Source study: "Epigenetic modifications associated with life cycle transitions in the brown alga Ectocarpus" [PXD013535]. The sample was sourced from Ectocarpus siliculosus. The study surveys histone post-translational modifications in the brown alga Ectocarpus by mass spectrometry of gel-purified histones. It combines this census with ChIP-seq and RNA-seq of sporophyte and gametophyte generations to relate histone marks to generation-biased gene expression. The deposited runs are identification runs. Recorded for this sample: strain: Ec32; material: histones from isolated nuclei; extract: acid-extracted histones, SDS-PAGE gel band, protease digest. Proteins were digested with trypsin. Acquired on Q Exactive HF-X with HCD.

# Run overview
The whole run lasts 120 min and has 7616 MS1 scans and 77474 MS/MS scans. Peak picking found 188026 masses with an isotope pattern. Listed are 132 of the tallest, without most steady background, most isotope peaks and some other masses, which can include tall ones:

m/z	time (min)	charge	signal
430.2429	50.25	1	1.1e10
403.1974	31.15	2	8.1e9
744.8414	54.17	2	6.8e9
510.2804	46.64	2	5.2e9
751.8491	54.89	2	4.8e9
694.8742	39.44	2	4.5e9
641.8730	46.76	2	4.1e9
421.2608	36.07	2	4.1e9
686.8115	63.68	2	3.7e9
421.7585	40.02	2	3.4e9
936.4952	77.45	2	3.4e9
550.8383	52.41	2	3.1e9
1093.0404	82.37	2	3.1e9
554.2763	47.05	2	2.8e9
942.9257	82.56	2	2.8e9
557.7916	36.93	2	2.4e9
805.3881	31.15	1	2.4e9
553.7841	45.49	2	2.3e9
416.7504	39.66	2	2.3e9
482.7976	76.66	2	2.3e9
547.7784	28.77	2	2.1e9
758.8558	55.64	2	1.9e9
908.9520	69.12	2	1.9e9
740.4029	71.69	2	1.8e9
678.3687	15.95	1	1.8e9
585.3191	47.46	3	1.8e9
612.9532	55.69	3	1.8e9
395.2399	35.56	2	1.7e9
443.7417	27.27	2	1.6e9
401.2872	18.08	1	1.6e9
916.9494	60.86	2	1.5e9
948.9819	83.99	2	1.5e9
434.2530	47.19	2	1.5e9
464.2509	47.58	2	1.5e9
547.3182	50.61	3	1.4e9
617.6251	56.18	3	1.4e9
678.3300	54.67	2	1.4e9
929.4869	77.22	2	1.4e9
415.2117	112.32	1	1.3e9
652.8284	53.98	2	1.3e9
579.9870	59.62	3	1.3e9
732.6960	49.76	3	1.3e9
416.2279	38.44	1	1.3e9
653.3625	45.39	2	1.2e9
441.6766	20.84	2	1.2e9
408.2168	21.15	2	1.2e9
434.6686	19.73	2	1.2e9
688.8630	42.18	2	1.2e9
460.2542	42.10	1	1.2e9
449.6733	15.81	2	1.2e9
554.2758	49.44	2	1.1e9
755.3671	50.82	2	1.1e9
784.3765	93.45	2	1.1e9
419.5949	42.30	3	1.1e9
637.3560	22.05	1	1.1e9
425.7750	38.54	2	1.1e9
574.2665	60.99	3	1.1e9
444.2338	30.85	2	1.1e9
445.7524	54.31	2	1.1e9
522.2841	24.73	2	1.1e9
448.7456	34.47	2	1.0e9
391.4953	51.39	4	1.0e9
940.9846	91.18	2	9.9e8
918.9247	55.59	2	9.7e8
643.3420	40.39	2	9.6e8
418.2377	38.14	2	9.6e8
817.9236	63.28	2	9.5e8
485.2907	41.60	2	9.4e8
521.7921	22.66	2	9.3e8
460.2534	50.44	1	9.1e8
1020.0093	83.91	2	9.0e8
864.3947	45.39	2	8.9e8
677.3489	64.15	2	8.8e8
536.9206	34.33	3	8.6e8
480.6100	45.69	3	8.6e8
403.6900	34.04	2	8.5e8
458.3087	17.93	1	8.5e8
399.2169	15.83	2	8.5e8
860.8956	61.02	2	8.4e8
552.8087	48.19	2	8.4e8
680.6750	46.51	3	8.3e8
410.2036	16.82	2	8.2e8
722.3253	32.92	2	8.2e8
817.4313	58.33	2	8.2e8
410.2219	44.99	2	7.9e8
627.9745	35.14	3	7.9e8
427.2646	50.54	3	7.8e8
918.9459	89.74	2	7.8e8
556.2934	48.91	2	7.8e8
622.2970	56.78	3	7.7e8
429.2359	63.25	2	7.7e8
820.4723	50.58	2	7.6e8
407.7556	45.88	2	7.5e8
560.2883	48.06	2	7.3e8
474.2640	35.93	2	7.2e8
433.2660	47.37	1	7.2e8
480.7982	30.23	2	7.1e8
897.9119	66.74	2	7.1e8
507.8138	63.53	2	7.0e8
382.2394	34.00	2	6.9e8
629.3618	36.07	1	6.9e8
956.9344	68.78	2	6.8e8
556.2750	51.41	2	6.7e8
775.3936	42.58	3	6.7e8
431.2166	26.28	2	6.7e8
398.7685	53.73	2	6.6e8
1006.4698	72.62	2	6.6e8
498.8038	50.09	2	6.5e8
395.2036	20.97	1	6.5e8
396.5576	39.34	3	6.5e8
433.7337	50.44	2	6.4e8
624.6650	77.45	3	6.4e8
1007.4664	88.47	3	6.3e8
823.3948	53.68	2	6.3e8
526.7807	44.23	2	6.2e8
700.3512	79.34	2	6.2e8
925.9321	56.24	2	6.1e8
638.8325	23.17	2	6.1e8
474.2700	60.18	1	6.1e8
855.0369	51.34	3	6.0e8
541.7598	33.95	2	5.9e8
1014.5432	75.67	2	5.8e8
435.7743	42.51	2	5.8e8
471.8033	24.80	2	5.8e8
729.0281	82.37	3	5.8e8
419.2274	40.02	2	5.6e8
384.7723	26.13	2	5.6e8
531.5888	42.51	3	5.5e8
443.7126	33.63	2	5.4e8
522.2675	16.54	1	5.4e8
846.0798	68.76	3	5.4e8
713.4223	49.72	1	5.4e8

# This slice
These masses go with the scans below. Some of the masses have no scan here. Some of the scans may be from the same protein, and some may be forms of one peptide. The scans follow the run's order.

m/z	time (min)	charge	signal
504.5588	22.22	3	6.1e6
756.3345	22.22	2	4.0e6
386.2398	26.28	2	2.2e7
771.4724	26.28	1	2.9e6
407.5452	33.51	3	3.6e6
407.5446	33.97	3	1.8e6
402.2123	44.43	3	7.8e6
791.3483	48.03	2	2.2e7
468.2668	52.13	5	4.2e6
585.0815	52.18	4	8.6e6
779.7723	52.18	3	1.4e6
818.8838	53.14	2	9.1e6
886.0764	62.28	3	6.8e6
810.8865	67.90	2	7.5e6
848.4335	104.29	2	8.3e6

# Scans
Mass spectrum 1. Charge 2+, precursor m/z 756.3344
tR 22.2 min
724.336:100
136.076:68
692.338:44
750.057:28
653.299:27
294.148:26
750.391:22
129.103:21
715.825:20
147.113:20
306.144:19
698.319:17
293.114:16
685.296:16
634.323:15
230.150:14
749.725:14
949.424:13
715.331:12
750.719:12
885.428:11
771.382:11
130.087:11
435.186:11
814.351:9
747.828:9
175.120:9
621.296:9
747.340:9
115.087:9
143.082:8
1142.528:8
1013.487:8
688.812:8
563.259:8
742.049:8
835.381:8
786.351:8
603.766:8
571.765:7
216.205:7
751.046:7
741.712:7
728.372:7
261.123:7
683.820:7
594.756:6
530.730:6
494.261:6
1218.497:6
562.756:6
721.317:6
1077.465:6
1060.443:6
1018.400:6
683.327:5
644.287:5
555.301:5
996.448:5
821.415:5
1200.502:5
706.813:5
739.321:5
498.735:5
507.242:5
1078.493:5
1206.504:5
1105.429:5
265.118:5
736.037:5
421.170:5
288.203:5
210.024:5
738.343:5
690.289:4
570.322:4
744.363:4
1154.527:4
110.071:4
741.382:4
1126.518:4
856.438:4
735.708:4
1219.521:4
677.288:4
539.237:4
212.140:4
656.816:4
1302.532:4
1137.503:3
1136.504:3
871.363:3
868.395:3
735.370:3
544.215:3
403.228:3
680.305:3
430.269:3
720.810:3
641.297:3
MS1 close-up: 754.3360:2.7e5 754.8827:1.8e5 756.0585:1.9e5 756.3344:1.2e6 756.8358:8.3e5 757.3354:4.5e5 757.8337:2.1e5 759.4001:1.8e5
Ion assignments: 724.336 = precursor-CH4SO 2+, 136.076 = imm(Y), 653.299 = y_11-CH4SO 2+, 294.148 = y_2, 129.103 = y_1-H2O, 147.113 = y_1, 306.144 = b_3, 698.319 = y_6, 685.296 = y_11 2+, 634.323 = y_6-CH4SO, 230.150 = y_2-CH4SO, 949.424 = y_8, 771.382 = y_7-CH4SO, 130.087 = y_1-NH3, 435.186 = b_4, 814.351 = b_7, 747.828 = precursor-NH3 2+, 747.340 = precursor-H2O 2+, 115.087 = a_2, 143.082 = b_2, 1142.528 = y_10-CH4SO, 1013.487 = y_9-CH4SO, 688.812 = y_12-CH4SO 2+, 835.381 = y_7, 786.351 = a_7, 603.766 = y_10 2+, 571.765 = y_10-CH4SO 2+, 594.756 = y_10-H2O 2+, 530.730 = y_9-NH3 2+, 494.261 = y_4, 1218.497 = b_11, 721.317 = y_12 2+ 13C, 1077.465 = y_9, 1060.443 = y_9-NH3, 1018.400 = b_9, 1200.502 = b_11-H2O, 507.242 = y_9-CH4SO 2+, 1206.504 = y_10, 1105.429 = b_10, 421.170 = internal-YEQ, 110.071 = imm(H), 677.288 = b_6, 539.237 = y_9 2+, 871.363 = b_8, 544.215 = b_10-H2O 2+, 680.305 = y_6-H2O, 720.810 = y_12 2+, 641.297 = y_5
Shortlist:
1. AAYEQNHGM(+15.99)SLM(+15.99)K: 0.99

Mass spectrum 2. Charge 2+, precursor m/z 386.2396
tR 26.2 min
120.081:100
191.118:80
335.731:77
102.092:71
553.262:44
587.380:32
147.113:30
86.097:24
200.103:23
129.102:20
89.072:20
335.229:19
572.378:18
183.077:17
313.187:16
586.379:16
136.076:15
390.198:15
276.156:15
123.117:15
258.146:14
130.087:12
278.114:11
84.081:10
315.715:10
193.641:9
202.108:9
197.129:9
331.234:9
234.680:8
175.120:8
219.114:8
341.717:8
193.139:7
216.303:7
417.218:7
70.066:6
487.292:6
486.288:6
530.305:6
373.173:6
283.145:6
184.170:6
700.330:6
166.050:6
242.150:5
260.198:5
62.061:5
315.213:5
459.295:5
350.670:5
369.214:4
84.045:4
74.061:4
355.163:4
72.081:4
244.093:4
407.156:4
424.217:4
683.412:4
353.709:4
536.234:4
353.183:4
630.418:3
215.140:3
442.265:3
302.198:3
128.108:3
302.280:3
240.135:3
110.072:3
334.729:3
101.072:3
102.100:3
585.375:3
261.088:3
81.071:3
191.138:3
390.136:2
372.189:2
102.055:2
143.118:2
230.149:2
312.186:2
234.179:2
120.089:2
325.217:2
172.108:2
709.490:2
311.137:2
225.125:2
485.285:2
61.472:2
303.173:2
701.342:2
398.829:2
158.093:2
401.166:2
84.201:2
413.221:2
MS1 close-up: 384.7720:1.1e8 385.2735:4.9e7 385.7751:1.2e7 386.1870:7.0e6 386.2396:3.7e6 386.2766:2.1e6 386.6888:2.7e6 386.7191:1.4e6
Ion assignments: 147.113 = y_1, 86.097 = imm(L/I), 200.103 = b_2, 129.102 = y_1-H2O, 572.378 = y_5, 183.077 = b_2-NH3, 313.187 = b_3, 130.087 = y_1-NH3, 84.081 = imm(K-NH3), 331.234 = y_3, 260.198 = y_2, 459.295 = y_4, 84.045 = imm(Q-NH3), 424.217 = b_4-NH3, 683.412 = y_6-NH3, 442.265 = y_4-NH3, 101.072 = imm(Q), 230.149 = y_4 2+, 172.108 = a_2
Shortlist:
1. AQIQAIK: 0.98

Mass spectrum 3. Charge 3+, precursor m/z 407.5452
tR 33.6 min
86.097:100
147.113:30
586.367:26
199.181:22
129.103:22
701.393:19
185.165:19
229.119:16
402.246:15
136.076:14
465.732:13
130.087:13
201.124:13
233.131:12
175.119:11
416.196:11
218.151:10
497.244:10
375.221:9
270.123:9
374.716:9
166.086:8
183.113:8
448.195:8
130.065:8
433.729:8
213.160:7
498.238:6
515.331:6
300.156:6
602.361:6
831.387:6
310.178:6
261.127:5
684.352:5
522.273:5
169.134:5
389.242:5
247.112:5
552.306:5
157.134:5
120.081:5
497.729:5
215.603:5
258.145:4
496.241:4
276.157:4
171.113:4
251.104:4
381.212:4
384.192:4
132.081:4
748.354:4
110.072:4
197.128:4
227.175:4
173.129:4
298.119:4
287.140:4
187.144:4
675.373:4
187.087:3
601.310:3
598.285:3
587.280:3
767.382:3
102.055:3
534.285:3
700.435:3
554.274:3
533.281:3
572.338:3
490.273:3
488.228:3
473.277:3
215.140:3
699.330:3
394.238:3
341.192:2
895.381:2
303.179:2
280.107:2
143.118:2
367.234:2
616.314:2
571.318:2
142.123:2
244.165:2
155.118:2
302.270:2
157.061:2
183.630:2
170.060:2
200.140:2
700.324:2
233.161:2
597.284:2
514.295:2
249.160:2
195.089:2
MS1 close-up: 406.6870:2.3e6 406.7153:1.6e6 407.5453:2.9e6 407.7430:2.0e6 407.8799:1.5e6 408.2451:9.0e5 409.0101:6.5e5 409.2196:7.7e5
Ion assignments: 86.097 = imm(L/I), 147.113 = y_1, 199.181 = a_2, 129.103 = y_1-H2O, 465.732 = y_8-CH4SO 2+, 130.087 = y_1-NH3, 416.196 = y_7-CH4SO 2+, 448.195 = y_7 2+, 831.387 = y_7-CH4SO, 522.273 = y_9-CH4SO 2+, 497.729 = y_8 2+, 110.072 = imm(H), 227.175 = b_2, 601.310 = y_5, 554.274 = y_9 2+, 488.228 = y_4, 341.192 = y_3, 895.381 = y_7
Shortlist:
1. ILVMM(+31.99)LM(+15.99)GHK: 0.40
2. ILVM(+31.99)MLM(+15.99)GHK: 0.35
3. another sequence or form: 0.25
Localization is not certain.

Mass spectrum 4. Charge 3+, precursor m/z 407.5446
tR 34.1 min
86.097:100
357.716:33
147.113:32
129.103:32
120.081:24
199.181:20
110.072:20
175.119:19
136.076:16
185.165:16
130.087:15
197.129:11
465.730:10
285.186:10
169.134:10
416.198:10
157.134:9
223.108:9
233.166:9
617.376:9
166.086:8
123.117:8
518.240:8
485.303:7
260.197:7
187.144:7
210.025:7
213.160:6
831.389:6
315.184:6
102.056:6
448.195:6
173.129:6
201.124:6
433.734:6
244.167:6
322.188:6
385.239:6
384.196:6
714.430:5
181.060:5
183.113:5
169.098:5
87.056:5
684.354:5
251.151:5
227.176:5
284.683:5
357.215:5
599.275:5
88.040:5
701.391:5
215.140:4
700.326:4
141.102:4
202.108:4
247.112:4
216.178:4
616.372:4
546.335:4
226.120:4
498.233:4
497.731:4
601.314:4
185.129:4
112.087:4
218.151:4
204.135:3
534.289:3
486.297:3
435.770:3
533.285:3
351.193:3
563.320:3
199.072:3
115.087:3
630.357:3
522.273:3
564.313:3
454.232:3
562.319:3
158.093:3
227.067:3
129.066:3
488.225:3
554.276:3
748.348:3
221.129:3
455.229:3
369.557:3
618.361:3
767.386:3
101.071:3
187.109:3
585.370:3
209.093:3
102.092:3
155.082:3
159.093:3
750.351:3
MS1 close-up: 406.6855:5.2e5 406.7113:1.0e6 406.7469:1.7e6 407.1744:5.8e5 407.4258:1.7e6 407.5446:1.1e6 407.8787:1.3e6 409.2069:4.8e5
Ion assignments: 86.097 = imm(L/I), 147.113 = y_1, 129.103 = y_1-H2O, 199.181 = a_2, 110.072 = imm(H), 130.087 = y_1-NH3, 465.730 = y_8-CH4SO 2+, 416.198 = y_7-CH4SO 2+, 831.389 = y_7-CH4SO, 448.195 = y_7 2+, 227.176 = b_2, 498.233 = y_8 2+ 13C, 497.731 = y_8 2+, 601.314 = y_5, 522.273 = y_9-CH4SO 2+, 488.225 = y_4, 554.276 = y_9 2+
Shortlist:
1. ILVMM(+31.99)LM(+15.99)GHK: 0.30
2. ILVM(+31.99)MLM(+15.99)GHK: 0.25
3. another sequence or form: 0.45
Localization is not certain.

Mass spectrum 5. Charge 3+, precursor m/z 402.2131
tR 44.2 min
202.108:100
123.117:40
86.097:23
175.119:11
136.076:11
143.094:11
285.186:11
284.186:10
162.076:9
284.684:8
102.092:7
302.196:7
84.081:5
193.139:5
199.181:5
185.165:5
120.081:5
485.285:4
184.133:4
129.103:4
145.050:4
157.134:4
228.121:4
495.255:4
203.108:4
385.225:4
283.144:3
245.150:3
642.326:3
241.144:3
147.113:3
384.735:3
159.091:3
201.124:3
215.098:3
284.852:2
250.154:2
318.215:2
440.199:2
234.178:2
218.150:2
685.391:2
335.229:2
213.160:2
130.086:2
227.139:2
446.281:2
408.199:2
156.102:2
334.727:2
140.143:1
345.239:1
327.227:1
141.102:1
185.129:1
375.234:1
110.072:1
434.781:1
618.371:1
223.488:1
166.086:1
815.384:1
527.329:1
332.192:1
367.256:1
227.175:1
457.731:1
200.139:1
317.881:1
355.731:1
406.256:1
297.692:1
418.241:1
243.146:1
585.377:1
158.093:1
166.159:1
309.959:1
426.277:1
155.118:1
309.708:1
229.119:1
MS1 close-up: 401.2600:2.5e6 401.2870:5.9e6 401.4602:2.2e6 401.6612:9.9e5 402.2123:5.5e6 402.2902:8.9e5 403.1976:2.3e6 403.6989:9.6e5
Ion assignments: no assignments
Shortlist: unknown

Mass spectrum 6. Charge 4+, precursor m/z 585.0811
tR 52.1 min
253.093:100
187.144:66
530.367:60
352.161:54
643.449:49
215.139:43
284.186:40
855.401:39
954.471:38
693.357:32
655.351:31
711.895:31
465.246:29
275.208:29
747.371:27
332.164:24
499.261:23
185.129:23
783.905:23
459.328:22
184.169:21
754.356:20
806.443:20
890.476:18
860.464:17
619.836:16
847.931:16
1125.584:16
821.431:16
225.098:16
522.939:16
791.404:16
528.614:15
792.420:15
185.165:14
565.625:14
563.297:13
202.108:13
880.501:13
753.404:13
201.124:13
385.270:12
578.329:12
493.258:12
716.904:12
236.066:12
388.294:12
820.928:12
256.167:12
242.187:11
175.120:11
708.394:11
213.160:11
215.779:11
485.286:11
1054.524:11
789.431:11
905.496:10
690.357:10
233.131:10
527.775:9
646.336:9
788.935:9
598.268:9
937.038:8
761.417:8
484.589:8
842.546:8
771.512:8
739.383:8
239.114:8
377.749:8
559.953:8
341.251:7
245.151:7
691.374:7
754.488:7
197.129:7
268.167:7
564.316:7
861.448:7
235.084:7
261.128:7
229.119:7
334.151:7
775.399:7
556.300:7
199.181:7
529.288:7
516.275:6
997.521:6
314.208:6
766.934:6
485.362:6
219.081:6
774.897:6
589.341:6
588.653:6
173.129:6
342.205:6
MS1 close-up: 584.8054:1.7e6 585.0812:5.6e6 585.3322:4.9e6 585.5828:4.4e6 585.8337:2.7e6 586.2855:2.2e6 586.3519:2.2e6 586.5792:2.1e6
Ion assignments: 253.093 = b_2, 530.367 = y_5, 352.161 = b_3, 643.449 = y_6, 693.357 = b_6, 465.246 = b_4, 275.208 = y_2, 499.261 = b_13 3+, 783.905 = b_14 2+, 459.328 = y_4, 806.443 = b_7, 847.931 = b_15 2+, 225.098 = a_2, 522.939 = b_14 3+, 185.165 = internal-VL-CO, 565.625 = b_15 3+, 880.501 = y_16 2+, 201.124 = internal-ID-CO, 578.329 = b_5, 716.904 = y_13 2+, 388.294 = y_3, 256.167 = internal-LAA, 242.187 = internal-IK, 708.394 = y_13-NH3 2+, 213.160 = internal-VL, 937.038 = y_17 2+, 842.546 = y_8, 771.512 = y_7, 739.383 = b_13-H2O 2+, 239.114 = internal-HT, 377.749 = y_7-NH3 2+, 754.488 = y_7-NH3, 235.084 = b_2-H2O, 229.119 = internal-ID, 334.151 = b_3-H2O, 775.399 = b_14-NH3 2+, 774.897 = b_14-H2O 2+, 589.341 = y_11-NH3 2+, 342.205 = internal-LID
Shortlist:
1. DHVLIDLVHTHTNAQLAAIKK: 0.99
Probably mixed in: IAM(+15.99)LAIAGHLTQQNTR [z=3] - 175.120 = y_1, 185.129 = b_2, 332.164 = b_3, 747.371 = y_6, 860.464 = y_7, 997.521 = y_8, 1125.584 = y_10

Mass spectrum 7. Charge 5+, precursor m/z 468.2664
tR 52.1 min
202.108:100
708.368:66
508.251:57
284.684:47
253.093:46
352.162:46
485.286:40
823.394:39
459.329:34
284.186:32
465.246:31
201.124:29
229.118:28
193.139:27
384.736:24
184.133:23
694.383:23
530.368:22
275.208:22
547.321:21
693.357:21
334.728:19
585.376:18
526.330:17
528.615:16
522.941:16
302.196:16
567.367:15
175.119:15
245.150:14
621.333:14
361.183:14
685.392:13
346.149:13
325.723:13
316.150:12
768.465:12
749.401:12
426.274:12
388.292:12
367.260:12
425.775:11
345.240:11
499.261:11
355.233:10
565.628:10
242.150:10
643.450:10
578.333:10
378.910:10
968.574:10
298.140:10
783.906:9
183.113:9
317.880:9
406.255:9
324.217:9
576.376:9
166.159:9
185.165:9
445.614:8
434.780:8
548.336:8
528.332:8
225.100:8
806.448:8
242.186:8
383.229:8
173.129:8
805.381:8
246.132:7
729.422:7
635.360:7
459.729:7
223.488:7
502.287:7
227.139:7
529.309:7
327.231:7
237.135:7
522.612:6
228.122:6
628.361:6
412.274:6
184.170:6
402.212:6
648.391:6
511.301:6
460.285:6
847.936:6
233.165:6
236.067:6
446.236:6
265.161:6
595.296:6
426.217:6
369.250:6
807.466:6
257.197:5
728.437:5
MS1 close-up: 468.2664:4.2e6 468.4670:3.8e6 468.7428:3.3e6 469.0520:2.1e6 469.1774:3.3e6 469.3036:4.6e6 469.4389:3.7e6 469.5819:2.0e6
Same neutral mass as scan 6, at another charge and at about the same time. Recurring here: scan 6's b_14 3+, b_15 2+, b_15 3+, y_2, y_3, y_4, y_5 and y_6.
Ion assignments: 253.093 = b_2, 352.162 = b_3, 459.329 = y_4, 465.246 = b_4, 530.368 = y_5, 275.208 = y_2, 693.357 = b_6, 522.941 = b_14 3+, 388.292 = y_3, 499.261 = b_13 3+, 565.628 = b_15 3+, 643.450 = y_6, 578.333 = b_5, 783.906 = b_14 2+, 225.100 = a_2, 806.448 = b_7, 511.301 = y_14 3+, 847.936 = b_15 2+, 369.250 = internal-LAAI, 257.197 = y_2-H2O
Shortlist:
1. DHVLIDLVHTHTNAQLAAIKK: 0.99
Probably mixed in: LDSLFADR [z=2] - 175.119 = y_1, 229.118 = b_2, 316.150 = b_3, 361.183 = y_3, 508.251 = y_4, 621.333 = y_5, 708.368 = y_6, 823.394 = y_7

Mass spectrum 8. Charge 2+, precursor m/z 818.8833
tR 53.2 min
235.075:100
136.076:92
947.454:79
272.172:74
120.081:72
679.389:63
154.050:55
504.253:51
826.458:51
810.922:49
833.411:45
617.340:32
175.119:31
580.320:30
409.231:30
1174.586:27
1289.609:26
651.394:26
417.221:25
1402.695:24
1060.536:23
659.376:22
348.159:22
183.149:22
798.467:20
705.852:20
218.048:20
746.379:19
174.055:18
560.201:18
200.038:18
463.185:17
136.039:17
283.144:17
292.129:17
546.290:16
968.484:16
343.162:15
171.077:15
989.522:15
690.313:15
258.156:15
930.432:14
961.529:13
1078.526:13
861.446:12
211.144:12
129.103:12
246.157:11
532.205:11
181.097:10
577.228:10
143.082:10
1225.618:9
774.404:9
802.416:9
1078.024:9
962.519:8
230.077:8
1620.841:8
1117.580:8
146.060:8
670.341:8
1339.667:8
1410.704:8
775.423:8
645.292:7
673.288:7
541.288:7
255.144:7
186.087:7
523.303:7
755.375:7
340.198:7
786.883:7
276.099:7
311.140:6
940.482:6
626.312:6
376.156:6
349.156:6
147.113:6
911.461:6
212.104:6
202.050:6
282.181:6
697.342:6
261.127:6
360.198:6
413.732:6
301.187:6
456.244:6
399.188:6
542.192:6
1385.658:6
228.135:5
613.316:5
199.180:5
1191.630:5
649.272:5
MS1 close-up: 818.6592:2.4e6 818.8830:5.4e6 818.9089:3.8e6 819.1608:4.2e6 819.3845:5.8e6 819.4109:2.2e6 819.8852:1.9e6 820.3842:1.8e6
Ion assignments: 235.075 = b_2, 947.454 = y_9, 504.253 = y_5, 833.411 = y_8, 617.340 = y_6, 175.119 = y_1, 1174.586 = y_11, 1289.609 = y_12, 417.221 = y_4, 1402.695 = y_13, 1060.536 = y_10, 348.159 = b_3, 746.379 = y_7, 560.201 = b_5-NH3, 463.185 = b_4, 343.162 = internal-LDN, 171.077 = b_2-CH4SO, 690.313 = b_6, 930.432 = y_9-NH3, 246.157 = y_2, 577.228 = b_5, 673.288 = b_6-NH3, 786.883 = precursor-CH4SO 2+, 626.312 = b_6-CH4SO, 376.156 = internal-M(+15.99)LD, 360.198 = y_3, 456.244 = internal-LDNL, 399.188 = b_4-CH4SO, 1385.658 = y_13-NH3
Shortlist:
1. SM(+15.99)LDNLNSELSGNAR: 0.99

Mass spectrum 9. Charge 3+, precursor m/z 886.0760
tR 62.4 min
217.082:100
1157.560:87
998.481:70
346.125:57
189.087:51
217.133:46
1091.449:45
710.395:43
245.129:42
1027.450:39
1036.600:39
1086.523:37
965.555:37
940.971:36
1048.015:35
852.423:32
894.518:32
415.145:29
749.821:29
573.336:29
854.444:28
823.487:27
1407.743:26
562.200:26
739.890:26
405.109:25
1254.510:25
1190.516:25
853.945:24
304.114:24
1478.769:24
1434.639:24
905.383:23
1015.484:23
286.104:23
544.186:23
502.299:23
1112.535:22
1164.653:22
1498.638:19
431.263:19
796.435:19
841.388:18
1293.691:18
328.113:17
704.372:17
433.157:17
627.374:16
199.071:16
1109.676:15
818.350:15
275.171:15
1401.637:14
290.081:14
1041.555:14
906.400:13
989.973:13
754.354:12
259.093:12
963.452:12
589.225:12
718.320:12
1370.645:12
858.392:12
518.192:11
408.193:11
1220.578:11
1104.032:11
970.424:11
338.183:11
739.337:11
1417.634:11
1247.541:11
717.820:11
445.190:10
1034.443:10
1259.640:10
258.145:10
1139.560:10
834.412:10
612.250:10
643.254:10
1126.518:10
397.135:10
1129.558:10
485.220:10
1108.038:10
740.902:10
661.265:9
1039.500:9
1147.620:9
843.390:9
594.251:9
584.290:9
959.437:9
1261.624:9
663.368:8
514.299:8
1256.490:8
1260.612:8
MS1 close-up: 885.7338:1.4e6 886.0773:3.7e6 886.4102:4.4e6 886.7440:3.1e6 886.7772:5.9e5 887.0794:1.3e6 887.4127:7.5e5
Ion assignments: 217.082 = b_2, 998.481 = y_19 2+, 346.125 = internal-ESE, 189.087 = a_2, 710.395 = y_7, 1036.600 = y_11, 965.555 = y_10, 940.971 = y_18 2+, 1048.015 = y_20 2+, 894.518 = y_9, 415.145 = b_4-H2O, 573.336 = y_6, 854.444 = y_17 2+ 13C, 823.487 = y_8, 1407.743 = y_14, 562.200 = b_5, 739.890 = y_15 2+, 405.109 = internal-DC(+71.04)D, 853.945 = y_17 2+, 304.114 = b_3, 1478.769 = y_15, 286.104 = b_3-H2O, 544.186 = b_5-H2O, 502.299 = y_5, 1112.535 = y_21 2+, 1164.653 = y_12, 431.263 = y_4, 796.435 = y_16 2+, 1293.691 = y_13, 328.113 = internal-ESE-H2O, 704.372 = y_14 2+, 433.157 = b_4, 199.071 = b_2-H2O, 275.171 = y_2, 290.081 = internal-DC(+71.04), 989.973 = y_19-NH3 2+, 259.093 = internal-EE, 518.192 = internal-EVDC(+71.04), 1220.578 = y_23 2+, 1104.032 = y_21-NH3 2+, 445.190 = internal-SEEV, 258.145 = y_2-NH3, 643.254 = b_6-H2O, 661.265 = b_6, 1039.500 = y_20-NH3 2+, 1147.620 = y_12-NH3
Shortlist:
1. SESEEVDC(+71.04)DLANEQAAALHAAGVQK: 0.90

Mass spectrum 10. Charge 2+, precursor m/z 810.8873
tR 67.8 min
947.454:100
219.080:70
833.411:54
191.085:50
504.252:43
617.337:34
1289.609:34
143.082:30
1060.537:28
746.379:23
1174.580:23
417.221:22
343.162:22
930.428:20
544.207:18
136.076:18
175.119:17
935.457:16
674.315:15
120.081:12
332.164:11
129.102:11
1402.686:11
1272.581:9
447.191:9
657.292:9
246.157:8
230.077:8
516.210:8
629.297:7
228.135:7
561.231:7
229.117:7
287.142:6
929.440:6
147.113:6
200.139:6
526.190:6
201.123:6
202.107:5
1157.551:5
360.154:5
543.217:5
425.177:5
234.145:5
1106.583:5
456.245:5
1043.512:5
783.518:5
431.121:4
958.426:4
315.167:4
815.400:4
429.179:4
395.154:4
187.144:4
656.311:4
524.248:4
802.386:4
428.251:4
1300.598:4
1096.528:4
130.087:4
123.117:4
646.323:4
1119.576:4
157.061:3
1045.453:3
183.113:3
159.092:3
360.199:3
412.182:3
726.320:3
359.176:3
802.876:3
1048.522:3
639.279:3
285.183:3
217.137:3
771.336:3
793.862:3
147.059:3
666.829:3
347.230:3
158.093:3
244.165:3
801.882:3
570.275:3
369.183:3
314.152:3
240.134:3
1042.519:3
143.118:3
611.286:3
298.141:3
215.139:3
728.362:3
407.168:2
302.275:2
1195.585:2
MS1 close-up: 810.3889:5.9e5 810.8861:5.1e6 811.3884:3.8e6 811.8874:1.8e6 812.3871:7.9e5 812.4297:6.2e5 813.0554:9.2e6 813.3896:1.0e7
Relative to scan 8, the neutral mass is about 15.99 Da lighter. Shared peaks include that scan's y_6, y_7, y_8, y_9, y_10, y_11, y_12 and y_13. Moved by the same mass: that scan's b_2 to 219.080, b_3 to 332.164, b_4 to 447.191, b_5 to 561.231, b_6 to 674.315.
Ion assignments: 947.454 = y_9, 219.080 = b_2, 833.411 = y_8, 191.085 = a_2, 504.252 = y_5, 617.337 = y_6, 1289.609 = y_12, 1060.537 = y_10, 746.379 = y_7, 1174.580 = y_11, 417.221 = y_4, 343.162 = internal-LDN, 930.428 = y_9-NH3, 544.207 = b_5-NH3, 175.119 = y_1, 674.315 = b_6, 332.164 = b_3, 1402.686 = y_13, 1272.581 = y_12-NH3, 447.191 = b_4, 657.292 = b_6-NH3, 246.157 = y_2, 230.077 = internal-DN, 228.135 = internal-NL, 561.231 = b_5, 229.117 = internal-LD, 929.440 = y_9-H2O, 200.139 = internal-NL-CO, 201.123 = internal-LS, 1157.551 = y_11-NH3, 543.217 = b_5-H2O, 456.245 = internal-LDNL, 1043.512 = y_10-NH3, 315.167 = internal-LNS, 815.400 = y_8-H2O, 429.179 = b_4-H2O, 656.311 = b_6-H2O, 802.386 = precursor-H2O 2+ 13C, 646.323 = a_6, 183.113 = internal-LS-H2O, 360.199 = y_3, 771.336 = b_7-NH3, 158.093 = y_1-NH3, 801.882 = precursor-H2O 2+, 314.152 = b_3-H2O, 1042.519 = y_10-H2O, 728.362 = y_7-H2O
Shortlist:
1. SMLDNLNSELSGNAR: 0.99

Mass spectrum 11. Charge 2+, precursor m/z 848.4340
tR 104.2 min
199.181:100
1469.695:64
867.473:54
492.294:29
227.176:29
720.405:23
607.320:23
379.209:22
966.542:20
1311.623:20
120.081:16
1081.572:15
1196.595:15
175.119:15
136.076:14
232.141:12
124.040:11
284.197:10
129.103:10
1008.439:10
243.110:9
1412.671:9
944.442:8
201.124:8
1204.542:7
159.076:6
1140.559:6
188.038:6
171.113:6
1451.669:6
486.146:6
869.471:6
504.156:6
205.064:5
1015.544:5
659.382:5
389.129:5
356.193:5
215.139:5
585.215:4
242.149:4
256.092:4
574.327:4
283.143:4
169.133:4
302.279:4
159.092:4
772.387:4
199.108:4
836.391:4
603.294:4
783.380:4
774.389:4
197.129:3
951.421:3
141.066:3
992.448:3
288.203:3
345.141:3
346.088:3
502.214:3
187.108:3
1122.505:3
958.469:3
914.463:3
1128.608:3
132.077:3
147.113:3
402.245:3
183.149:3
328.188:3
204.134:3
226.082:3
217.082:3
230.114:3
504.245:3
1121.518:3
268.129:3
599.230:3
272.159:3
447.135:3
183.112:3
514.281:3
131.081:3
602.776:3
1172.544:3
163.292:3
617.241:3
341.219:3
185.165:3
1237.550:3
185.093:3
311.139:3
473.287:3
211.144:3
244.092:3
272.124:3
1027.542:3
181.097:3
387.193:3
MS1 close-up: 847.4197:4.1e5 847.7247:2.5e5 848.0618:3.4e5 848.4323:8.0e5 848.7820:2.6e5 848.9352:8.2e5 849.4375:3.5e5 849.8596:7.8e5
Ion assignments: 199.181 = a_2, 1469.695 = y_13, 867.473 = y_7, 492.294 = y_4, 227.176 = b_2, 720.405 = y_6, 607.320 = y_5, 379.209 = y_3, 966.542 = y_8, 1311.623 = y_11, 120.081 = imm(F), 1081.572 = y_9, 1196.595 = y_10, 175.119 = y_1, 232.141 = y_2, 284.197 = b_3, 1412.671 = y_12, 159.076 = internal-GT, 171.113 = internal-IG, 1451.669 = y_13-H2O, 389.129 = internal-GTDD, 783.380 = y_14-NH3 2+, 141.066 = internal-GT-H2O, 346.088 = internal-DDD, 217.082 = internal-TD, 272.159 = internal-IGT, 447.135 = internal-TDDD, 131.081 = internal-GT-CO
Shortlist:
1. LIGTDDDVFLDIFGR: 0.99
Probably mixed in: GM(+15.99)PTSLWVSTTQDLGDDM(+15.99)TANLR [z=3] - 205.064 = b_2, 288.203 = y_2, 402.245 = y_3, 473.287 = y_4, 836.391 = y_7, 951.421 = y_8, 1008.439 = y_9

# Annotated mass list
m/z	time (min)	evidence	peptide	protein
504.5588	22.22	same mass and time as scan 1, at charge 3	AAYEQNHGM(+15.99)SLM(+15.99)K	Annexin (D7FJE4)
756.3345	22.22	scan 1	AAYEQNHGM(+15.99)SLM(+15.99)K	Annexin (D7FJE4)
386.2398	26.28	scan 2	AQIQAIK	Annexin (D7FJE4)
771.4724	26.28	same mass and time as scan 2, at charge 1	AQIQAIK	Annexin (D7FJE4)
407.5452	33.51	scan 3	ILVMM(+31.99)LM(+15.99)GHK (only a guess)	Annexin (D7FJE4), if the peptide is right
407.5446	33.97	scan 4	ILVMM(+31.99)LM(+15.99)GHK (only a guess)	Annexin (D7FJE4), if the peptide is right
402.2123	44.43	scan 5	unlabelled	-
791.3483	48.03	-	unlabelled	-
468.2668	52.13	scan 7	DHVLIDLVHTHTNAQLAAIKK	Annexin (D7FJE4)
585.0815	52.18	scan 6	DHVLIDLVHTHTNAQLAAIKK	Annexin (D7FJE4)
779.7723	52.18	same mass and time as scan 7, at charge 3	DHVLIDLVHTHTNAQLAAIKK	Annexin (D7FJE4)
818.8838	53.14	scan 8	SM(+15.99)LDNLNSELSGNAR	Annexin (D7FJE4)
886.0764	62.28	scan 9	SESEEVDC(+71.04)DLANEQAAALHAAGVQK	Annexin (D7FJE4)
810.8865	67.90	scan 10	SMLDNLNSELSGNAR	Annexin (D7FJE4)
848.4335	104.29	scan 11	LIGTDDDVFLDIFGR	Annexin (D7FJE4)

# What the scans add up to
- Scans 1, 2, 6, 7, 8, 9, 10 and 11: 6 peptides of Annexin (Esi_0133_0048, D7FJE4). These scans cover residues 125-145, 154-168, 180-219 and 223-242 of its 776 residues. Scans 3 and 4 may belong here too.